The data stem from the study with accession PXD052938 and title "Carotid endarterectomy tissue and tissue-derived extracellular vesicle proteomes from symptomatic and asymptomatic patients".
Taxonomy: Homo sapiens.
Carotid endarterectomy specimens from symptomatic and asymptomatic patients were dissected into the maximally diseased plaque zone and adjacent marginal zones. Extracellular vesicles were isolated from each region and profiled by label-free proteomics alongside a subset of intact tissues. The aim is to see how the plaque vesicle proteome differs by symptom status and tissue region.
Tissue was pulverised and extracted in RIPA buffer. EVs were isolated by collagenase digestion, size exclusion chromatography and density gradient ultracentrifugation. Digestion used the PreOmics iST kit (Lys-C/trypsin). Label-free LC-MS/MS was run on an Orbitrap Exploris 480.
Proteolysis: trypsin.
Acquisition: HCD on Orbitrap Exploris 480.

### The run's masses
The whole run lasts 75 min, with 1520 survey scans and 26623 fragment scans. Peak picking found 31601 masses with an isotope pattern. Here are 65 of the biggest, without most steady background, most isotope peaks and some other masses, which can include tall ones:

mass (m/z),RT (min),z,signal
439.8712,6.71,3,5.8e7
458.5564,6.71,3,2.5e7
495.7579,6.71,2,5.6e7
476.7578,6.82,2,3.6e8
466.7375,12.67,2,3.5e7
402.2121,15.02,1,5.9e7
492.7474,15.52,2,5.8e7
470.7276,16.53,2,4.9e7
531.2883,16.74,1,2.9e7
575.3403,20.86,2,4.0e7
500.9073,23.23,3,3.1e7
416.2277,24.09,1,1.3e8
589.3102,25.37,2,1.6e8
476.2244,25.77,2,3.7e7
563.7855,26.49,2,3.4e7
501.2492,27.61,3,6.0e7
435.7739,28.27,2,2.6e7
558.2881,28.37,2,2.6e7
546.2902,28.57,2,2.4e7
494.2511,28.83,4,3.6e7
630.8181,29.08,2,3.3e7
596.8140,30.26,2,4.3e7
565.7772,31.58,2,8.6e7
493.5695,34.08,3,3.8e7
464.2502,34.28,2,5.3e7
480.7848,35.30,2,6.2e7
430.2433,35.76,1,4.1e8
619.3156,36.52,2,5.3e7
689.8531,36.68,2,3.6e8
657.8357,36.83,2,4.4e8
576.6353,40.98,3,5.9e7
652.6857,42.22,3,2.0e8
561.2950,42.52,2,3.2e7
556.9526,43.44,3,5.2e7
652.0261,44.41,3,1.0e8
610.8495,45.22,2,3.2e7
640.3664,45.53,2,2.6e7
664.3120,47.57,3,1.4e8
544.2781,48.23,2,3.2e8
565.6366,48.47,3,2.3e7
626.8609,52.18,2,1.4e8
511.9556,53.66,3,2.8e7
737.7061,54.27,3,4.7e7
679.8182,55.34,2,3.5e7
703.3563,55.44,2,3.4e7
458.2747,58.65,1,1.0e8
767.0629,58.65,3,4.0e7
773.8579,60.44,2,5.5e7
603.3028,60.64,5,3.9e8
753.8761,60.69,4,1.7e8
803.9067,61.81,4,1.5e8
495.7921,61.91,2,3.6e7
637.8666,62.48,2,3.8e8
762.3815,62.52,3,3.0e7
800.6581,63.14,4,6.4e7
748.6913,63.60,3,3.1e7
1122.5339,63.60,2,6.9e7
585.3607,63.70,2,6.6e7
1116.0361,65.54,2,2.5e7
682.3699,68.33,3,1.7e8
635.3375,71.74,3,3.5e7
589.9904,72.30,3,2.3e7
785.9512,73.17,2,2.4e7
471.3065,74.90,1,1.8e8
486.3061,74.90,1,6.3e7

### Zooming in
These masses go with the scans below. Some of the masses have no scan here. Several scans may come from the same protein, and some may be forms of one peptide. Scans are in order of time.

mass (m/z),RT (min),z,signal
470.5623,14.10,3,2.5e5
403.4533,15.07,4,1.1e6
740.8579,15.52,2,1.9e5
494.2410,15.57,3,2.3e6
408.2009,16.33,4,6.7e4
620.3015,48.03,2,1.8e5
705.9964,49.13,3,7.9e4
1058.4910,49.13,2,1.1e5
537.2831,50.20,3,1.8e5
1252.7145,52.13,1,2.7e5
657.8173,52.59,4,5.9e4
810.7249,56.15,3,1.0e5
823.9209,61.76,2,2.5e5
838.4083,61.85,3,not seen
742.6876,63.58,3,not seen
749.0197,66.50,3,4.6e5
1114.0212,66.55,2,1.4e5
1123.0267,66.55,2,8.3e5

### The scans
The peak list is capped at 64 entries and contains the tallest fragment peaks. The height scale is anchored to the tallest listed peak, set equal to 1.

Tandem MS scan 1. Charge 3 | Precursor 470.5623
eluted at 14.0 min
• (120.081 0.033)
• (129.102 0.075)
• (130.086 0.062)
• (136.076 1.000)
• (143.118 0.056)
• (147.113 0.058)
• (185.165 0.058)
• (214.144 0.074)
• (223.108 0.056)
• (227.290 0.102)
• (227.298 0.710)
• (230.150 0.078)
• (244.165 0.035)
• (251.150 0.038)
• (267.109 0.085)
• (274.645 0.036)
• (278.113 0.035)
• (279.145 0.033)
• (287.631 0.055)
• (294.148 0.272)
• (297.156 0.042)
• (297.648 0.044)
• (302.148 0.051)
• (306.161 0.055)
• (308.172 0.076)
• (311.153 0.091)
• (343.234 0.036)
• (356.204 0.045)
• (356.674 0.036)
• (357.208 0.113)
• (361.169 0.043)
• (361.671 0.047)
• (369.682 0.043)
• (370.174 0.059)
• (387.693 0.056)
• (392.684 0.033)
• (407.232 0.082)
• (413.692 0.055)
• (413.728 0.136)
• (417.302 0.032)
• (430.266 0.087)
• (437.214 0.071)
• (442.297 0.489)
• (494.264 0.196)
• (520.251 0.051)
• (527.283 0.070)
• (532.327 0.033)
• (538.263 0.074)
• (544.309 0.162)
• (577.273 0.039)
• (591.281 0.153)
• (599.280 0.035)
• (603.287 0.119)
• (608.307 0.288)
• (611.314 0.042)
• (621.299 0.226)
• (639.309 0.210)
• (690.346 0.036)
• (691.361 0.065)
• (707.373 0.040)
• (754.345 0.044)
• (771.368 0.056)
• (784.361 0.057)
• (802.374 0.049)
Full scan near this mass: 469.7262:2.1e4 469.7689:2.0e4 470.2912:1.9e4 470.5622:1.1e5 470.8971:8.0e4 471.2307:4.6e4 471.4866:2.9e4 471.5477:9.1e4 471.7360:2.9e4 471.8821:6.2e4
Leading candidate: GIHETTYNSIM[Oxidation]K [secure, 99%]
Fragment annotation:
* 147.113 = y1
* 294.148 = y2
* 407.232 = y3
* 494.264 = y4
* 608.307 = y5
* 771.368 = y6
* 308.172 = b3
* 437.214 = b4
* 538.263 = b5
* 639.309 = b6
* 802.374 = b7
* 129.102 = y1-H2O
* 130.086 = y1-NH3
* 230.150 = y2-CH4SO
* 343.234 = y3-CH4SO
* 430.266 = y4-CH4SO
* 544.309 = y5-CH4SO
* 591.281 = y5-NH3
* 707.373 = y6-CH4SO
* 754.345 = y6-NH3
* 520.251 = b5-H2O
* 621.299 = b6-H2O
* 311.153 = b6-H2O++
* 784.361 = b7-H2O
* 392.684 = b7-H2O++
* 143.118 = a2
* 611.314 = a6
* 251.150 = internal-IH
* 267.109 = internal-HE
* 278.113 = internal-YN
* 136.076 = imm(Y)

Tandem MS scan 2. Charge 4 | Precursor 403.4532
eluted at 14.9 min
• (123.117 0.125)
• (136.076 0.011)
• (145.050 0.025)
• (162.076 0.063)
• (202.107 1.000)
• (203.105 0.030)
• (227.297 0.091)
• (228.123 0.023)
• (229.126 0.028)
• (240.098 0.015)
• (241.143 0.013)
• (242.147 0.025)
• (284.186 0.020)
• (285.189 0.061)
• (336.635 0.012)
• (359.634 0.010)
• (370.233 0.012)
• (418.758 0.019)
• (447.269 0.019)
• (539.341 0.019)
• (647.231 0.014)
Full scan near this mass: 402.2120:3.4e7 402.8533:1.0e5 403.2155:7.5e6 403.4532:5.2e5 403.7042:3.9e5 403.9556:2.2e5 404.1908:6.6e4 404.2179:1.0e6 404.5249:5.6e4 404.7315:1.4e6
Leading candidate: QE[Dehydrated]YDEAGPSIVHRK [outside chance, 15%] / QEYD[Dehydrated]EAGPSIVHRK [outside chance, 10%] / QEYDE[Dehydrated]AGPSIVHRK [outside chance, 10%] / something unlisted [favoured, 65%]
Fragment annotation (best match):
* 539.341 = y4
* 370.233 = y6++
* 418.758 = y7++
* 447.269 = y8++
* 240.098 = b2
* 647.231 = b5
* 136.076 = imm(Y)

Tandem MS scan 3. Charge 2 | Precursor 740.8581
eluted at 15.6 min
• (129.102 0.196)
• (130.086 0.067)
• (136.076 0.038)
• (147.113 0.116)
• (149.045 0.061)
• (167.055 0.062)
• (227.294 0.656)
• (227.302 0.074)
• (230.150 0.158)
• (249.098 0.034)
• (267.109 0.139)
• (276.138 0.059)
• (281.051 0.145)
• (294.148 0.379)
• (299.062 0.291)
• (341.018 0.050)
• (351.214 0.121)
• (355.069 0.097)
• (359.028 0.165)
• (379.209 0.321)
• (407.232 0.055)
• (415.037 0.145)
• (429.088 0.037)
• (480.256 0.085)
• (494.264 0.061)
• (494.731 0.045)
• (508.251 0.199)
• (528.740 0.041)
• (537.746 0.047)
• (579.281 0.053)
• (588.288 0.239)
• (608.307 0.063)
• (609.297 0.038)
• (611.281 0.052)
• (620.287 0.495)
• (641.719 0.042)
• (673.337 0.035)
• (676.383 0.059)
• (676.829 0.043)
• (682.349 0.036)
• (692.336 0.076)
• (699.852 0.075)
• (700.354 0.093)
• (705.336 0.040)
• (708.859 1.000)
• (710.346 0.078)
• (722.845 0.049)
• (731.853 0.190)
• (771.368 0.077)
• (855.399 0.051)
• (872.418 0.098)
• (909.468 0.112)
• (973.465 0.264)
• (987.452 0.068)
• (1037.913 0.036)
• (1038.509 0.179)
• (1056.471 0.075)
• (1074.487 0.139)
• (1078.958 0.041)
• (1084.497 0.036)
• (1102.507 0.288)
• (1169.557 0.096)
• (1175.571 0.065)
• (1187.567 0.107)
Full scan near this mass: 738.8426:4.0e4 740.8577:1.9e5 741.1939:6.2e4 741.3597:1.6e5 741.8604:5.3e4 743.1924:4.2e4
Compared with scan 1, the neutral mass is about 71.04 Da heavier. Recurring here: scan 1's y1, y2, y3, y4, y5 and y6. Moved by the same mass: that scan's b3 to 379.209 (b4 here), b4 to 508.251 (b5 here), b5 to 609.297 (b6 here), b6 to 710.346 (b7 here).
Leading candidate: AGIHETTYNSIM[Oxidation]K [secure, 99%]
Fragment annotation:
* 147.113 = y1
* 294.148 = y2
* 407.232 = y3
* 494.264 = y4
* 608.307 = y5
* 771.368 = y6
* 872.418 = y7
* 973.465 = y8
* 1102.507 = y9
* 620.287 = y10++
* 676.829 = y11++
* 705.336 = y12++
* 379.209 = b4
* 508.251 = b5
* 609.297 = b6
* 710.346 = b7
* 987.452 = b9
* 1074.487 = b10
* 537.746 = b10++
* 1187.567 = b11
* 129.102 = y1-H2O
* 130.086 = y1-NH3
* 230.150 = y2-CH4SO
* 276.138 = y2-H2O
* 909.468 = y8-CH4SO
* 1038.509 = y9-CH4SO
* 1084.497 = y9-H2O
* 1175.571 = y10-CH4SO
* 588.288 = y10-CH4SO++
* 611.281 = y10-H2O++
* 673.337 = y12-CH4SO++
* 692.336 = b7-H2O
* 855.399 = b8-H2O
* 1056.471 = b10-H2O
* 528.740 = b10-H2O++
* 1169.557 = b11-H2O
* 351.214 = a4
* 480.256 = a5
* 682.349 = a7
* 708.859 = parent-CH4SO++
* 731.853 = parent-H2O++
* 249.098 = internal-HE-H2O
* 267.109 = internal-HE
* 136.076 = imm(Y)

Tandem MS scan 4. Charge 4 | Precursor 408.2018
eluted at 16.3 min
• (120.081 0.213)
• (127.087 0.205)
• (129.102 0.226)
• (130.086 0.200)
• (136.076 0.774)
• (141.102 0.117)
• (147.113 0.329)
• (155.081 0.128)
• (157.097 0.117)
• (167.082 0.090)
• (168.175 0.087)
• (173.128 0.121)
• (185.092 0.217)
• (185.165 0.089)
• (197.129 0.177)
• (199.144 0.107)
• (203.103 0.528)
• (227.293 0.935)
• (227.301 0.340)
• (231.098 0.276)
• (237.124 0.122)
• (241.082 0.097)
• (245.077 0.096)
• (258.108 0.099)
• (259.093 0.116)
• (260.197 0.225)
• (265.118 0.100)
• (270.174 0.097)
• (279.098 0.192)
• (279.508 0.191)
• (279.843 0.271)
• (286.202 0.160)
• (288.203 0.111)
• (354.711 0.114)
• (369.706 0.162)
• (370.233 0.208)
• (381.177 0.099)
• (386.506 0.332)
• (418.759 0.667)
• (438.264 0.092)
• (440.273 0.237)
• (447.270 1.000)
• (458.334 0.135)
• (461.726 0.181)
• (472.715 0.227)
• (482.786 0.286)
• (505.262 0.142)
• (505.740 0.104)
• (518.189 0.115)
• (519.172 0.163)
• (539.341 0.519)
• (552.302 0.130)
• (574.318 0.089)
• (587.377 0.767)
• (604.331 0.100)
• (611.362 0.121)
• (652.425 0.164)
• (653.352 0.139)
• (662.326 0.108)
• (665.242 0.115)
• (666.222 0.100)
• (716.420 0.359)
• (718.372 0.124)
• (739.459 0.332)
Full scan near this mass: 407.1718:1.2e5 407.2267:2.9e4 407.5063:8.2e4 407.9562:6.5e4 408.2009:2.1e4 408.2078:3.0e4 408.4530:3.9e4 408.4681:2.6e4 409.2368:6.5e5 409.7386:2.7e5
Leading candidate: Q[Deamidated]EYDEAGPSIVHRK [probable, 85%] / something unlisted [outside chance, 15%]
Fragment annotation:
* 147.113 = y1
* 440.273 = y3
* 539.341 = y4
* 270.174 = y4++
* 652.425 = y5
* 739.459 = y6
* 370.233 = y6++
* 418.759 = y7++
* 279.508 = y7+++
* 447.270 = y8++
* 482.786 = y9++
* 259.093 = b2
* 666.222 = b5
* 129.102 = y1-H2O
* 130.086 = y1-NH3
* 438.264 = y8-H2O++
* 241.082 = b2-H2O
* 519.172 = b4-H2O
* 231.098 = a2
* 127.087 = internal-GP-CO
* 155.081 = internal-GP
* 157.097 = internal-PS-CO
* 167.082 = internal-PS-H2O
* 185.092 = internal-PS
* 245.077 = internal-DE
* 258.108 = internal-EAG
* 279.098 = internal-YD
* 136.076 = imm(Y)

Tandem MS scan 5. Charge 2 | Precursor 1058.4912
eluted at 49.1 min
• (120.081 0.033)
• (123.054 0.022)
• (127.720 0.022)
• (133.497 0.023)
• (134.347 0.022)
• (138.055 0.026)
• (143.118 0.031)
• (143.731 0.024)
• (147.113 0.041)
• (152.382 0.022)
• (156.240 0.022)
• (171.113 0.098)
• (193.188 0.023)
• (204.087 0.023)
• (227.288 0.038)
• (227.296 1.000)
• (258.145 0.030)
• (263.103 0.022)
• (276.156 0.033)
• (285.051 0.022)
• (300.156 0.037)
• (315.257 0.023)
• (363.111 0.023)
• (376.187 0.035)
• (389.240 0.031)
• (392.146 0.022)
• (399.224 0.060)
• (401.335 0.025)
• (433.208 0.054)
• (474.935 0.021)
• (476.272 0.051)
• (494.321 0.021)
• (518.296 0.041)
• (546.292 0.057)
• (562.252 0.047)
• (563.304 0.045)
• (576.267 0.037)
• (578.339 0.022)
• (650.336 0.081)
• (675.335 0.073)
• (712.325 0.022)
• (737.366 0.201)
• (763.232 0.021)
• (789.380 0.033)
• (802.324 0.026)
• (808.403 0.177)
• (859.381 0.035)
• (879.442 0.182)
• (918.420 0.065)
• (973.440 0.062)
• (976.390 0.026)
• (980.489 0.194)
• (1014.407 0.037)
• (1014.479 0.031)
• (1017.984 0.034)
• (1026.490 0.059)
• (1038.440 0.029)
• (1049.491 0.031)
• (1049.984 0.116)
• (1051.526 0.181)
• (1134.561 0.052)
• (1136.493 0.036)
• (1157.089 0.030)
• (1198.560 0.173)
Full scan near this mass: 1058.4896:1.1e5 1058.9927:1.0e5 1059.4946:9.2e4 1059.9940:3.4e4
Leading candidate: VALDFENEM[Oxidation]ATAASSSSLEK [secure, 99%]
Fragment annotation:
* 147.113 = y1
* 276.156 = y2
* 389.240 = y3
* 476.272 = y4
* 563.304 = y5
* 650.336 = y6
* 737.366 = y7
* 808.403 = y8
* 879.442 = y9
* 980.489 = y10
* 1051.526 = y11
* 1198.560 = y12
* 859.381 = y16++
* 973.440 = y18++
* 171.113 = b2
* 399.224 = b4
* 546.292 = b5
* 675.335 = b6
* 789.380 = b7
* 918.420 = b8
* 1136.493 = b10
* 258.145 = y2-H2O
* 1134.561 = y12-CH4SO
* 712.325 = y14-H2O++
* 143.118 = a2
* 518.296 = a5
* 1026.490 = parent-CH4SO++
* 1049.491 = parent-H2O++
* 1049.984 = parent-NH3++
* 263.103 = internal-DF
* 300.156 = internal-ALD
* 376.187 = internal-LDF
* 392.146 = internal-DFE
* 120.081 = imm(F)

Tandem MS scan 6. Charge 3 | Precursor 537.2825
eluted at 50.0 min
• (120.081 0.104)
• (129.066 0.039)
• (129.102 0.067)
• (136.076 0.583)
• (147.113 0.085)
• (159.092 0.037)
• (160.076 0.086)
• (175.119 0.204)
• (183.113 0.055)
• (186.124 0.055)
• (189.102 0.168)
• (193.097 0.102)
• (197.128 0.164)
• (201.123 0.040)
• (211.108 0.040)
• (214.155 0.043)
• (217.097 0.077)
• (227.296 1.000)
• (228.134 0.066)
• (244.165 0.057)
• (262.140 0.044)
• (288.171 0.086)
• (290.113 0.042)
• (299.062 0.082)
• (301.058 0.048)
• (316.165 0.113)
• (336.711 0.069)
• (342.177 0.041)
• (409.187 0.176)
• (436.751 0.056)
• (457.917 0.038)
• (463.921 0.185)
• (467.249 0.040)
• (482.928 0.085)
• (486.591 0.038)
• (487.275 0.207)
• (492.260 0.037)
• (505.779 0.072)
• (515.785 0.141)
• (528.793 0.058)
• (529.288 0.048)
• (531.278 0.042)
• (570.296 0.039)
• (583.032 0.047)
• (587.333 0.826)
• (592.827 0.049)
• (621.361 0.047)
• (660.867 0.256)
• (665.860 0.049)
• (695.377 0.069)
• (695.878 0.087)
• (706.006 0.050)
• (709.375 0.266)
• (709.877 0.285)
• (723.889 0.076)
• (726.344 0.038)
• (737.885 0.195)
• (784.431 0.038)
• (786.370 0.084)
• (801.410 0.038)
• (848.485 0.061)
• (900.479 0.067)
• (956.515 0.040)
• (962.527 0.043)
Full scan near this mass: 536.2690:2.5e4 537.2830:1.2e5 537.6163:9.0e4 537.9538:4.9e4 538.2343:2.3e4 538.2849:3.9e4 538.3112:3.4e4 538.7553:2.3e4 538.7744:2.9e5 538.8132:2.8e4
Leading candidate: GYS[Dehydrated]FVTTAEREIVR [probable, 90%]
Fragment annotation:
* 175.119 = y1
* 336.711 = y5++
* 436.751 = y7++
* 487.275 = y8++
* 587.333 = y10++
* 660.867 = y11++
* 695.377 = y12++
* 463.921 = y12+++
* 290.113 = b3
* 784.431 = y6-NH3
* 956.515 = y8-NH3
* 528.793 = y9-H2O++
* 529.288 = y9-NH3++
* 193.097 = a2
* 531.278 = parent-H2O+++
* 316.165 = internal-S[Dehydrated]FV
* 120.081 = imm(F)
* 136.076 = imm(Y)
* 695.878 = y12++ 13C

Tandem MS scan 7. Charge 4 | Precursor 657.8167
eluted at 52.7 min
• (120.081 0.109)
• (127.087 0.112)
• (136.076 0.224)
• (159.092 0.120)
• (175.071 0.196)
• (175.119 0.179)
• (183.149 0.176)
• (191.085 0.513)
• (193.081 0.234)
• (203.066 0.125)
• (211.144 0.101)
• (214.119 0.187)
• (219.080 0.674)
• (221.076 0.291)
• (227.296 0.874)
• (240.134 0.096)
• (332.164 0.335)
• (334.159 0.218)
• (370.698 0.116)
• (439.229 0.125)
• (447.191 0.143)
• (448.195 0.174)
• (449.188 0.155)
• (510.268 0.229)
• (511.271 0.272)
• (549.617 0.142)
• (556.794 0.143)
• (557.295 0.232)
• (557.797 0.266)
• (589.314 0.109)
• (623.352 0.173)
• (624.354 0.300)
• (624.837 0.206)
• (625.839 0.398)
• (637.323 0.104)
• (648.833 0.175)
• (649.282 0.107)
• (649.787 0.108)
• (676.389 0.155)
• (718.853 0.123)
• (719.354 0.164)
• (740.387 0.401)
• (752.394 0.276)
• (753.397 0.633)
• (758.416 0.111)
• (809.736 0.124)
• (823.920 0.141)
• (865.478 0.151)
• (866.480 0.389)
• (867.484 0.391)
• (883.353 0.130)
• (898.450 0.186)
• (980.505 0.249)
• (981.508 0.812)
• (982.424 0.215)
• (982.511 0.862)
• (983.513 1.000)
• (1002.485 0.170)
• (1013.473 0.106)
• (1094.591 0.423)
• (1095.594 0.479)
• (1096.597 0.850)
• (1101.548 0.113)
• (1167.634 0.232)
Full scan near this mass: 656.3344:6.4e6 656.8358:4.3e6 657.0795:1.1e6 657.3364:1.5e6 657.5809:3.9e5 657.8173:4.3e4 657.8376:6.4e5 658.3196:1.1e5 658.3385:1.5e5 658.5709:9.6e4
Leading candidate: DSGDGVTHNVPIYEGYALPHAIM[Oxidation]R [favoured, 75%] / DSGDGVTHNVPIYEGYALP[Oxidation]HAIMR [outside chance, 15%]
Fragment annotation (best match):
* 175.119 = y1
* 740.387 = y6
* 370.698 = y6++
* 637.323 = y11++
* 718.853 = y12++
* 823.920 = y14++
* 549.617 = y14+++
* 203.066 = b2
* 883.353 = b9
* 982.424 = b10
* 676.389 = y6-CH4SO
* 175.071 = a2
* 136.076 = imm(Y)
* 719.354 = y12++ 13C

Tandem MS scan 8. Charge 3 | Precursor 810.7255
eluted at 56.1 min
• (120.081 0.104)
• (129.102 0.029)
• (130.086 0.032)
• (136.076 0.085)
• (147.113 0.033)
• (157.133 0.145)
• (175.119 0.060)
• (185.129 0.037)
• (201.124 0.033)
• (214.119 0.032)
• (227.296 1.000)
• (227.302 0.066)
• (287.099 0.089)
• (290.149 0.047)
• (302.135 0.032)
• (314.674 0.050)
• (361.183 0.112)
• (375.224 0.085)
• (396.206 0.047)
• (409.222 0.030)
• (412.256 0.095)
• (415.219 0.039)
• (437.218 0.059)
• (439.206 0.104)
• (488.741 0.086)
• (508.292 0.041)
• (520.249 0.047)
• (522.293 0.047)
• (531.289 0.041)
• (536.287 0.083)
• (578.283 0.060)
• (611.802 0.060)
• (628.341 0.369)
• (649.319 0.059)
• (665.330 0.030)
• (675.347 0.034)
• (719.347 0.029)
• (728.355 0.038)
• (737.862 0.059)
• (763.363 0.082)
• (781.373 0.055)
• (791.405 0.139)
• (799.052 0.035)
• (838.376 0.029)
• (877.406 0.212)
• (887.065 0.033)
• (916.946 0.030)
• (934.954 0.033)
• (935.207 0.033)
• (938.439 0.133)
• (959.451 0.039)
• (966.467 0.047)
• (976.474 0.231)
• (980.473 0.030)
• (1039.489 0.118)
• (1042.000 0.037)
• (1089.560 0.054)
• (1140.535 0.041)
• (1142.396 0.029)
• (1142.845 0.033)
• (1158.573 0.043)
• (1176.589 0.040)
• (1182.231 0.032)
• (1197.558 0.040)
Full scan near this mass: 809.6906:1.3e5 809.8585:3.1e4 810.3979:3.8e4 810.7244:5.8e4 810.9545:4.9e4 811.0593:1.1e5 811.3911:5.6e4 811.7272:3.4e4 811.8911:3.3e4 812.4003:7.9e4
Leading candidate: K[Carboxymethyl]DLYANNVLSGGTTM[Oxidation]YPGIADR [favoured, 65%] / something unlisted [outside chance, 35%]
Fragment annotation:
* 175.119 = y1
* 290.149 = y2
* 361.183 = y3
* 531.289 = y5
* 628.341 = y6
* 314.674 = y6++
* 791.405 = y7
* 396.206 = y7++
* 938.439 = y8
* 1039.489 = y9
* 520.249 = y9++
* 1140.535 = y10
* 1197.558 = y11
* 302.135 = b2
* 415.219 = b3
* 578.283 = b4
* 649.319 = b5
* 763.363 = b6
* 877.406 = b7
* 439.206 = b7++
* 976.474 = b8
* 488.741 = b8++
* 1089.560 = b9
* 1176.589 = b10
* 959.451 = b8-NH3
* 1158.573 = b10-H2O
* 737.862 = b14-H2O++
* 157.133 = internal-IA-CO
* 185.129 = internal-IA
* 201.124 = internal-LS
* 214.119 = internal-NV
* 136.076 = imm(Y)

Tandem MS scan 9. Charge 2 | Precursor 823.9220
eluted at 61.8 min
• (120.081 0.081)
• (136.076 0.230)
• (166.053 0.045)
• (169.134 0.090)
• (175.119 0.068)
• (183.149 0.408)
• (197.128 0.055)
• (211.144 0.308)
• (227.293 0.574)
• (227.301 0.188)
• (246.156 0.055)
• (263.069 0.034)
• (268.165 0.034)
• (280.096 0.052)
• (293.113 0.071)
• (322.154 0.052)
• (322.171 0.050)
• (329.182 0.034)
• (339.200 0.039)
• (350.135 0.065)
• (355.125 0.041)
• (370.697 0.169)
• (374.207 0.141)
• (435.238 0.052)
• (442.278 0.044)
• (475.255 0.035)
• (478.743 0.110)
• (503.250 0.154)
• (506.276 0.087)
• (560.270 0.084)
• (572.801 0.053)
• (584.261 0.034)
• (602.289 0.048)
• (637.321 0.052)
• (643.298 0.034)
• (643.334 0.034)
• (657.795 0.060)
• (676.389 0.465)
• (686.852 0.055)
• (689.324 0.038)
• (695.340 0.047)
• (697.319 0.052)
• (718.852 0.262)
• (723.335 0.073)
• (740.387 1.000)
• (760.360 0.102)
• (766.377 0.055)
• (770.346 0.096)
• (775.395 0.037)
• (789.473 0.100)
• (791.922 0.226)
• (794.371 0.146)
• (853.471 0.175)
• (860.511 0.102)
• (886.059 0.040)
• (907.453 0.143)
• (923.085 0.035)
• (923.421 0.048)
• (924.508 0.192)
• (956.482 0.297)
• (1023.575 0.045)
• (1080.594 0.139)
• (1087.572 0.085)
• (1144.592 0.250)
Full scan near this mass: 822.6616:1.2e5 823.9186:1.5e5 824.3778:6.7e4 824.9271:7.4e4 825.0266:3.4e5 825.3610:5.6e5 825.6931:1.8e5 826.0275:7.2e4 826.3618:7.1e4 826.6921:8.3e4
Leading candidate: PIYEGYALPHAIM[Oxidation]R [secure, 99%]
Fragment annotation:
* 175.119 = y1
* 322.154 = y2
* 435.238 = y3
* 506.276 = y4
* 643.334 = y5
* 740.387 = y6
* 853.471 = y7
* 924.508 = y8
* 1087.572 = y9
* 1144.592 = y10
* 572.801 = y10++
* 637.321 = y11++
* 718.852 = y12++
* 775.395 = y13++
* 211.144 = b2
* 374.207 = b3
* 503.250 = b4
* 560.270 = b5
* 723.335 = b6
* 794.371 = b7
* 907.453 = b8
* 442.278 = y4-CH4SO
* 676.389 = y6-CH4SO
* 789.473 = y7-CH4SO
* 860.511 = y8-CH4SO
* 1023.575 = y9-CH4SO
* 1080.594 = y10-CH4SO
* 686.852 = y12-CH4SO++
* 183.149 = a2
* 475.255 = a4
* 695.340 = a6
* 766.377 = a7
* 791.922 = parent-CH4SO++
* 293.113 = internal-YE
* 350.135 = internal-YEG
* 136.076 = imm(Y)

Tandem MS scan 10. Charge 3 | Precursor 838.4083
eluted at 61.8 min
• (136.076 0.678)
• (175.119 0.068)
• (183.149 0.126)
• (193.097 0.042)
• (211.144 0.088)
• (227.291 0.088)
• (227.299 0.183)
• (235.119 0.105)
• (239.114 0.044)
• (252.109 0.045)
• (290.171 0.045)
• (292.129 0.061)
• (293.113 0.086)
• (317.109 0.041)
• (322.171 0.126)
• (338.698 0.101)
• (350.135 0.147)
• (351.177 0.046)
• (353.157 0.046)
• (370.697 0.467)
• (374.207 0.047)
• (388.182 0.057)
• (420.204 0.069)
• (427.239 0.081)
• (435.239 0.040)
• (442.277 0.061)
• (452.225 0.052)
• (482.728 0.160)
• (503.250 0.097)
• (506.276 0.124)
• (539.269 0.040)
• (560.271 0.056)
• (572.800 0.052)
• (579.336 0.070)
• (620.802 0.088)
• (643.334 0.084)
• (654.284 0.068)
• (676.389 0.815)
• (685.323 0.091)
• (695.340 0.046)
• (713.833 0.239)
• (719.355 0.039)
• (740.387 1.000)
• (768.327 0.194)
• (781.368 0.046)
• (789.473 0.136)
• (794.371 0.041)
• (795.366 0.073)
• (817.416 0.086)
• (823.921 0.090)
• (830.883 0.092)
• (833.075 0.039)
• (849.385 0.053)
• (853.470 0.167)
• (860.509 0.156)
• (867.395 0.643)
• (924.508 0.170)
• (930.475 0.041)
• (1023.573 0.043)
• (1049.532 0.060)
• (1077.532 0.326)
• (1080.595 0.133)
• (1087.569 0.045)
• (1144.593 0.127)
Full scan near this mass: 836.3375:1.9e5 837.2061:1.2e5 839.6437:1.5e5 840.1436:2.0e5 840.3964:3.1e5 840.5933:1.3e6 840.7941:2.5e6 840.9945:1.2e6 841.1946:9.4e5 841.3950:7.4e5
Compared with scan 9, the neutral mass is about 866.37 Da heavier. Shared peaks include that scan's y4, y5, y6, y7, y8, y9, y10 and y10++. Shifted by that mass: that scan's b2 to 1077.532 (b11 here).
Leading candidate: SGDGVTHNVPIYEGYALPHAIM[Oxidation]R [probable, 90%]
Fragment annotation:
* 175.119 = y1
* 435.239 = y3
* 506.276 = y4
* 643.334 = y5
* 322.171 = y5++
* 740.387 = y6
* 370.697 = y6++
* 853.470 = y7
* 427.239 = y7++
* 924.508 = y8
* 1087.569 = y9
* 1144.593 = y10
* 572.800 = y10++
* 823.921 = y14++
* 930.475 = y16++
* 1049.532 = y18++
* 317.109 = b4
* 654.284 = b7
* 768.327 = b8
* 867.395 = b9
* 482.728 = b10++
* 1077.532 = b11
* 539.269 = b11++
* 620.802 = b12++
* 685.323 = b13++
* 713.833 = b14++
* 795.366 = b15++
* 830.883 = b16++
* 442.277 = y4-CH4SO
* 579.336 = y5-CH4SO
* 290.171 = y5-CH4SO++
* 676.389 = y6-CH4SO
* 338.698 = y6-CH4SO++
* 789.473 = y7-CH4SO
* 860.509 = y8-CH4SO
* 1023.573 = y9-CH4SO
* 1080.595 = y10-CH4SO
* 849.385 = b9-H2O
* 183.149 = internal-PI-CO
* 211.144 = internal-PI
* 235.119 = internal-PH
* 239.114 = internal-TH
* 252.109 = internal-HN
* 292.129 = internal-GYA
* 293.113 = internal-YE
* 350.135 = internal-YEG
* 351.177 = internal-HNV
* 353.157 = internal-THN
* 374.207 = internal-PIY
* 452.225 = internal-VTHN
* 503.250 = internal-PIYE
* 560.271 = internal-PIYEG
* 136.076 = imm(Y)

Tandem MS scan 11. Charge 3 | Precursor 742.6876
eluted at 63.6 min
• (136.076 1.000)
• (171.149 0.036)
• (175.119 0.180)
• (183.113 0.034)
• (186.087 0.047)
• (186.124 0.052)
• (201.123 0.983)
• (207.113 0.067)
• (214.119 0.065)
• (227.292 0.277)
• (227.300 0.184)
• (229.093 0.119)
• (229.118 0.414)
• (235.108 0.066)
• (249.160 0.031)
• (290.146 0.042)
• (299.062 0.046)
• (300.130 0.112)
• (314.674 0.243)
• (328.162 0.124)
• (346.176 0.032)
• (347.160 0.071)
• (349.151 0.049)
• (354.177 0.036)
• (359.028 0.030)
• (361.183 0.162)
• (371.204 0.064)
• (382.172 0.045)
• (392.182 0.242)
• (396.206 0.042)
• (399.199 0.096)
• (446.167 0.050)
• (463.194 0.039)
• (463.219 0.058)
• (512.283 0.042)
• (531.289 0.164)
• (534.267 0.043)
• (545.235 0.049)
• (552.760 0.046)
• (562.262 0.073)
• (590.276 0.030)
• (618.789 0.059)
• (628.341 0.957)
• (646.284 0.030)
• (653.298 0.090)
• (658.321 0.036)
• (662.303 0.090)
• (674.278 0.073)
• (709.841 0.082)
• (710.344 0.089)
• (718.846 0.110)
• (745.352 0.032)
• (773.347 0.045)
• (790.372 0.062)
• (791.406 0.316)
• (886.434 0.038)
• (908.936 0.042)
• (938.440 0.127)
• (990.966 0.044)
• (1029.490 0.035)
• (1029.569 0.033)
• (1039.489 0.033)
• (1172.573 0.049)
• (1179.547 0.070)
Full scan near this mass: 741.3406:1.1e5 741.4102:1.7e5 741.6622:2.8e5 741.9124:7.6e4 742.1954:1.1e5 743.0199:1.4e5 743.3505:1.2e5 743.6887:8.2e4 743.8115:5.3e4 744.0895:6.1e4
Leading candidate: DLYANNVLSGGT[Dehydrated]TM[Oxidation]YPGIADR [favoured, 80%] / DLYANNVLSGGTT[Dehydrated]M[Oxidation]YPGIADR [outside chance, 5%] / something unlisted [outside chance, 15%]
Fragment annotation (best match):
* 175.119 = y1
* 290.146 = y2
* 361.183 = y3
* 531.289 = y5
* 628.341 = y6
* 314.674 = y6++
* 791.406 = y7
* 396.206 = y7++
* 938.440 = y8
* 1039.489 = y9
* 1179.547 = y11
* 590.276 = y11++
* 618.789 = y12++
* 662.303 = y13++
* 718.846 = y14++
* 229.118 = b2
* 392.182 = b3
* 463.219 = b4
* 790.372 = b7
* 552.760 = y10-H2O++
* 1172.573 = y12-CH4SO
* 653.298 = y13-H2O++
* 709.841 = y14-H2O++
* 908.936 = y18-H2O++
* 990.966 = y19-NH3++
* 674.278 = b6-NH3
* 773.347 = b7-NH3
* 886.434 = b8-NH3
* 201.123 = a2
* 186.087 = internal-AN
* 186.124 = internal-NV-CO
* 207.113 = internal-YA-CO
* 214.119 = internal-NV
* 229.093 = internal-NN
* 235.108 = internal-YA
* 300.130 = internal-ANN
* 328.162 = internal-NNV
* 349.151 = internal-YAN
* 399.199 = internal-ANNV
* 463.194 = internal-YANN
* 136.076 = imm(Y)
* 710.344 = y14-H2O++ 13C

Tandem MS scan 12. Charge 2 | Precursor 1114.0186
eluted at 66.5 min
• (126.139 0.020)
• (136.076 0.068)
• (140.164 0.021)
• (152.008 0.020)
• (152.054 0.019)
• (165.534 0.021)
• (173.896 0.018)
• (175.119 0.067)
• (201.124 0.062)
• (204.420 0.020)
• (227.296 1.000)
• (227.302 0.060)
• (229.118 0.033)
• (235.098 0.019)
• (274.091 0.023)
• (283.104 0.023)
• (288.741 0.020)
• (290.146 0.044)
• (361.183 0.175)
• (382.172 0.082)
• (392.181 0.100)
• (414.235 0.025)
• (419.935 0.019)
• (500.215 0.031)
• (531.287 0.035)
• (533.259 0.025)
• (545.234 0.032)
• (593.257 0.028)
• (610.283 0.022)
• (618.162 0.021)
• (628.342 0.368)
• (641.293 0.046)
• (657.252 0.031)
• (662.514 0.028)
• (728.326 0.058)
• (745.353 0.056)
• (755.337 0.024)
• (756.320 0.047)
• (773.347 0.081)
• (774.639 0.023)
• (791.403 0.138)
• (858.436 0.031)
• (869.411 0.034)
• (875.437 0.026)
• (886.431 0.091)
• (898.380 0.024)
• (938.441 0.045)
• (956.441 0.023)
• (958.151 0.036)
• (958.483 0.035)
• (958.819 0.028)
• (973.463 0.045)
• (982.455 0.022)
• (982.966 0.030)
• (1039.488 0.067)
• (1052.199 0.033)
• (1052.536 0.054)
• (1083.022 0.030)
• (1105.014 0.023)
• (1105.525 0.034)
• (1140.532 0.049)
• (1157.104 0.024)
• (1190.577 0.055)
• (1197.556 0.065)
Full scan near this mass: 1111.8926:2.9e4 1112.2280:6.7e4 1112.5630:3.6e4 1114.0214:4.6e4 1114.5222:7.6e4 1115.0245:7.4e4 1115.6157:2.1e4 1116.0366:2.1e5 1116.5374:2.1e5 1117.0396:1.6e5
Leading candidate: DLYAN[Ammonia-loss]NVLSGGTTM[Oxidation]YPGIADR [outside chance, 35%] / DLYANN[Ammonia-loss]VLSGGTTM[Oxidation]YPGIADR [outside chance, 35%] / something unlisted [outside chance, 30%]
Fragment annotation (best match):
* 175.119 = y1
* 290.146 = y2
* 361.183 = y3
* 531.287 = y5
* 628.342 = y6
* 791.403 = y7
* 938.441 = y8
* 1039.488 = y9
* 1140.532 = y10
* 1197.556 = y11
* 229.118 = b2
* 392.181 = b3
* 773.347 = b7
* 886.431 = b8
* 973.463 = b9
* 1190.577 = y12-CH4SO
* 657.252 = b6-NH3
* 755.337 = b7-H2O
* 756.320 = b7-NH3
* 869.411 = b8-NH3
* 956.441 = b9-NH3
* 201.124 = a2
* 745.353 = a7
* 858.436 = a8
* 1105.014 = parent-H2O++
* 283.104 = internal-AN[Ammonia-loss]N
* 382.172 = internal-AN[Ammonia-loss]NV
* 414.235 = internal-NVLS
* 136.076 = imm(Y)
* 1105.525 = parent-H2O++ 13C

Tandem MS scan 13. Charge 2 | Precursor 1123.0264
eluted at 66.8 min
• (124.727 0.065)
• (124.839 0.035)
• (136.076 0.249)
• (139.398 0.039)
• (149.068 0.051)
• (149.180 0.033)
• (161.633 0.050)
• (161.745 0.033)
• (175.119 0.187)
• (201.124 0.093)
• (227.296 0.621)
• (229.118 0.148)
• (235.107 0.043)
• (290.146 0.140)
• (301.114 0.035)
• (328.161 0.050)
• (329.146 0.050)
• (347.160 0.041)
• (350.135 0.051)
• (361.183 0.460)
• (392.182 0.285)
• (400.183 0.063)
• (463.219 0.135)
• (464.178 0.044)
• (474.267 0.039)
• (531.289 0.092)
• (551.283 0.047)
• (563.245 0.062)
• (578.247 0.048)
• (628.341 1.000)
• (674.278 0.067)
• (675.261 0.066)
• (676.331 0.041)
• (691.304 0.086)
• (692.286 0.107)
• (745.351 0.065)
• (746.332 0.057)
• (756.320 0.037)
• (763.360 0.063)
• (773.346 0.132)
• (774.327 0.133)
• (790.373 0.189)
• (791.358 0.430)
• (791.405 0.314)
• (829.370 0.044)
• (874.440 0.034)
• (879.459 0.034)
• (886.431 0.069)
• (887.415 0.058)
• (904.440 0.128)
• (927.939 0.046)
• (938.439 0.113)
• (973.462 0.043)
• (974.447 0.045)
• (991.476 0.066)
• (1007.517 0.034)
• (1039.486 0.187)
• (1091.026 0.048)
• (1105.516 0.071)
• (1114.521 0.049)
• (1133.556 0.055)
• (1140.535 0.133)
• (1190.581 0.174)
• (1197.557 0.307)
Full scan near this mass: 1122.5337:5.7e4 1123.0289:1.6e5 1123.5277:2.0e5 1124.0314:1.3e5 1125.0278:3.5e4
Leading candidate: DLYAN[Deamidated]NVLSGGTTM[Oxidation]YPGIADR [probable, 95%]
Fragment annotation:
* 175.119 = y1
* 290.146 = y2
* 361.183 = y3
* 474.267 = y4
* 531.289 = y5
* 628.341 = y6
* 791.405 = y7
* 938.439 = y8
* 1039.486 = y9
* 1140.535 = y10
* 1197.557 = y11
* 229.118 = b2
* 392.182 = b3
* 463.219 = b4
* 578.247 = b5
* 692.286 = b6
* 791.358 = b7
* 904.440 = b8
* 991.476 = b9
* 1105.516 = b11
* 874.440 = y8-CH4SO
* 1133.556 = y11-CH4SO
* 1190.581 = y12-CH4SO
* 674.278 = b6-H2O
* 675.261 = b6-NH3
* 773.346 = b7-H2O
* 774.327 = b7-NH3
* 886.431 = b8-H2O
* 887.415 = b8-NH3
* 973.462 = b9-H2O
* 974.447 = b9-NH3
* 201.124 = a2
* 763.360 = a7
* 1091.026 = parent-CH4SO++
* 1114.521 = parent-NH3++
* 235.107 = internal-YA
* 301.114 = internal-AN[Deamidated]N
* 329.146 = internal-N[Deamidated]NV
* 350.135 = internal-YAN[Deamidated]
* 400.183 = internal-AN[Deamidated]NV
* 464.178 = internal-YAN[Deamidated]N
* 136.076 = imm(Y)

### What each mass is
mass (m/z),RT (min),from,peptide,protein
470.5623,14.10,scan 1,GIHETTYNSIM[Oxidation]K,ACTA2 (or a close relative)
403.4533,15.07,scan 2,QE[Dehydrated]YDEAGPSIVHRK (only a guess),"ACTA2 (or a close relative), if the peptide is right"
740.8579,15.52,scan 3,AGIHETTYNSIM[Oxidation]K,ACTA2 (or a close relative)
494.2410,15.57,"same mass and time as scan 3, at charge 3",AGIHETTYNSIM[Oxidation]K,ACTA2 (or a close relative)
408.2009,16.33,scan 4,Q[Deamidated]EYDEAGPSIVHRK,ACTA2 (or a close relative)
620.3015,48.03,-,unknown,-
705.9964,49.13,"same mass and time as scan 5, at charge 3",VALDFENEM[Oxidation]ATAASSSSLEK,ACTA2 (or a close relative)
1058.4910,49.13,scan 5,VALDFENEM[Oxidation]ATAASSSSLEK,ACTA2 (or a close relative)
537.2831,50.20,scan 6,GYS[Dehydrated]FVTTAEREIVR,ACTA2 (or a close relative)
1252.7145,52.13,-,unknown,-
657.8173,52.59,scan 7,DSGDGVTHNVPIYEGYALPHAIM[Oxidation]R (site uncertain),ACTA2 (or a close relative)
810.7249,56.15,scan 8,K[Carboxymethyl]DLYANNVLSGGTTM[Oxidation]YPGIADR (uncertain),"ACTA2 (or a close relative), if the peptide is right"
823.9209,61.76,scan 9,PIYEGYALPHAIM[Oxidation]R,ACTA2 (or a close relative)
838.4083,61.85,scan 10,SGDGVTHNVPIYEGYALPHAIM[Oxidation]R,ACTA2 (or a close relative)
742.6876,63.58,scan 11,DLYANNVLSGGT[Dehydrated]TM[Oxidation]YPGIADR (site uncertain),ACTA2 (or a close relative)
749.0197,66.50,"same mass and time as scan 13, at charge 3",DLYAN[Deamidated]NVLSGGTTM[Oxidation]YPGIADR,ACTA2 (or a close relative)
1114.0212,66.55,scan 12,DLYAN[Ammonia-loss]NVLSGGTTM[Oxidation]YPGIADR (only a guess),"ACTA2 (or a close relative), if the peptide is right"
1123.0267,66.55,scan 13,DLYAN[Deamidated]NVLSGGTTM[Oxidation]YPGIADR,ACTA2 (or a close relative)

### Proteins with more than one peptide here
- Scans 1, 3, 4, 5, 6, 7, 9, 10, 11 and 13: 9 peptides of Actin, aortic smooth muscle (ACTA2, P62736). These scans cover residues 156-179, 199-212, 221-240, 274-286, 294-314 and 362-375 of its 377 residues. Each could also come from a close relative. Scans 2, 8 and 12 may belong here too.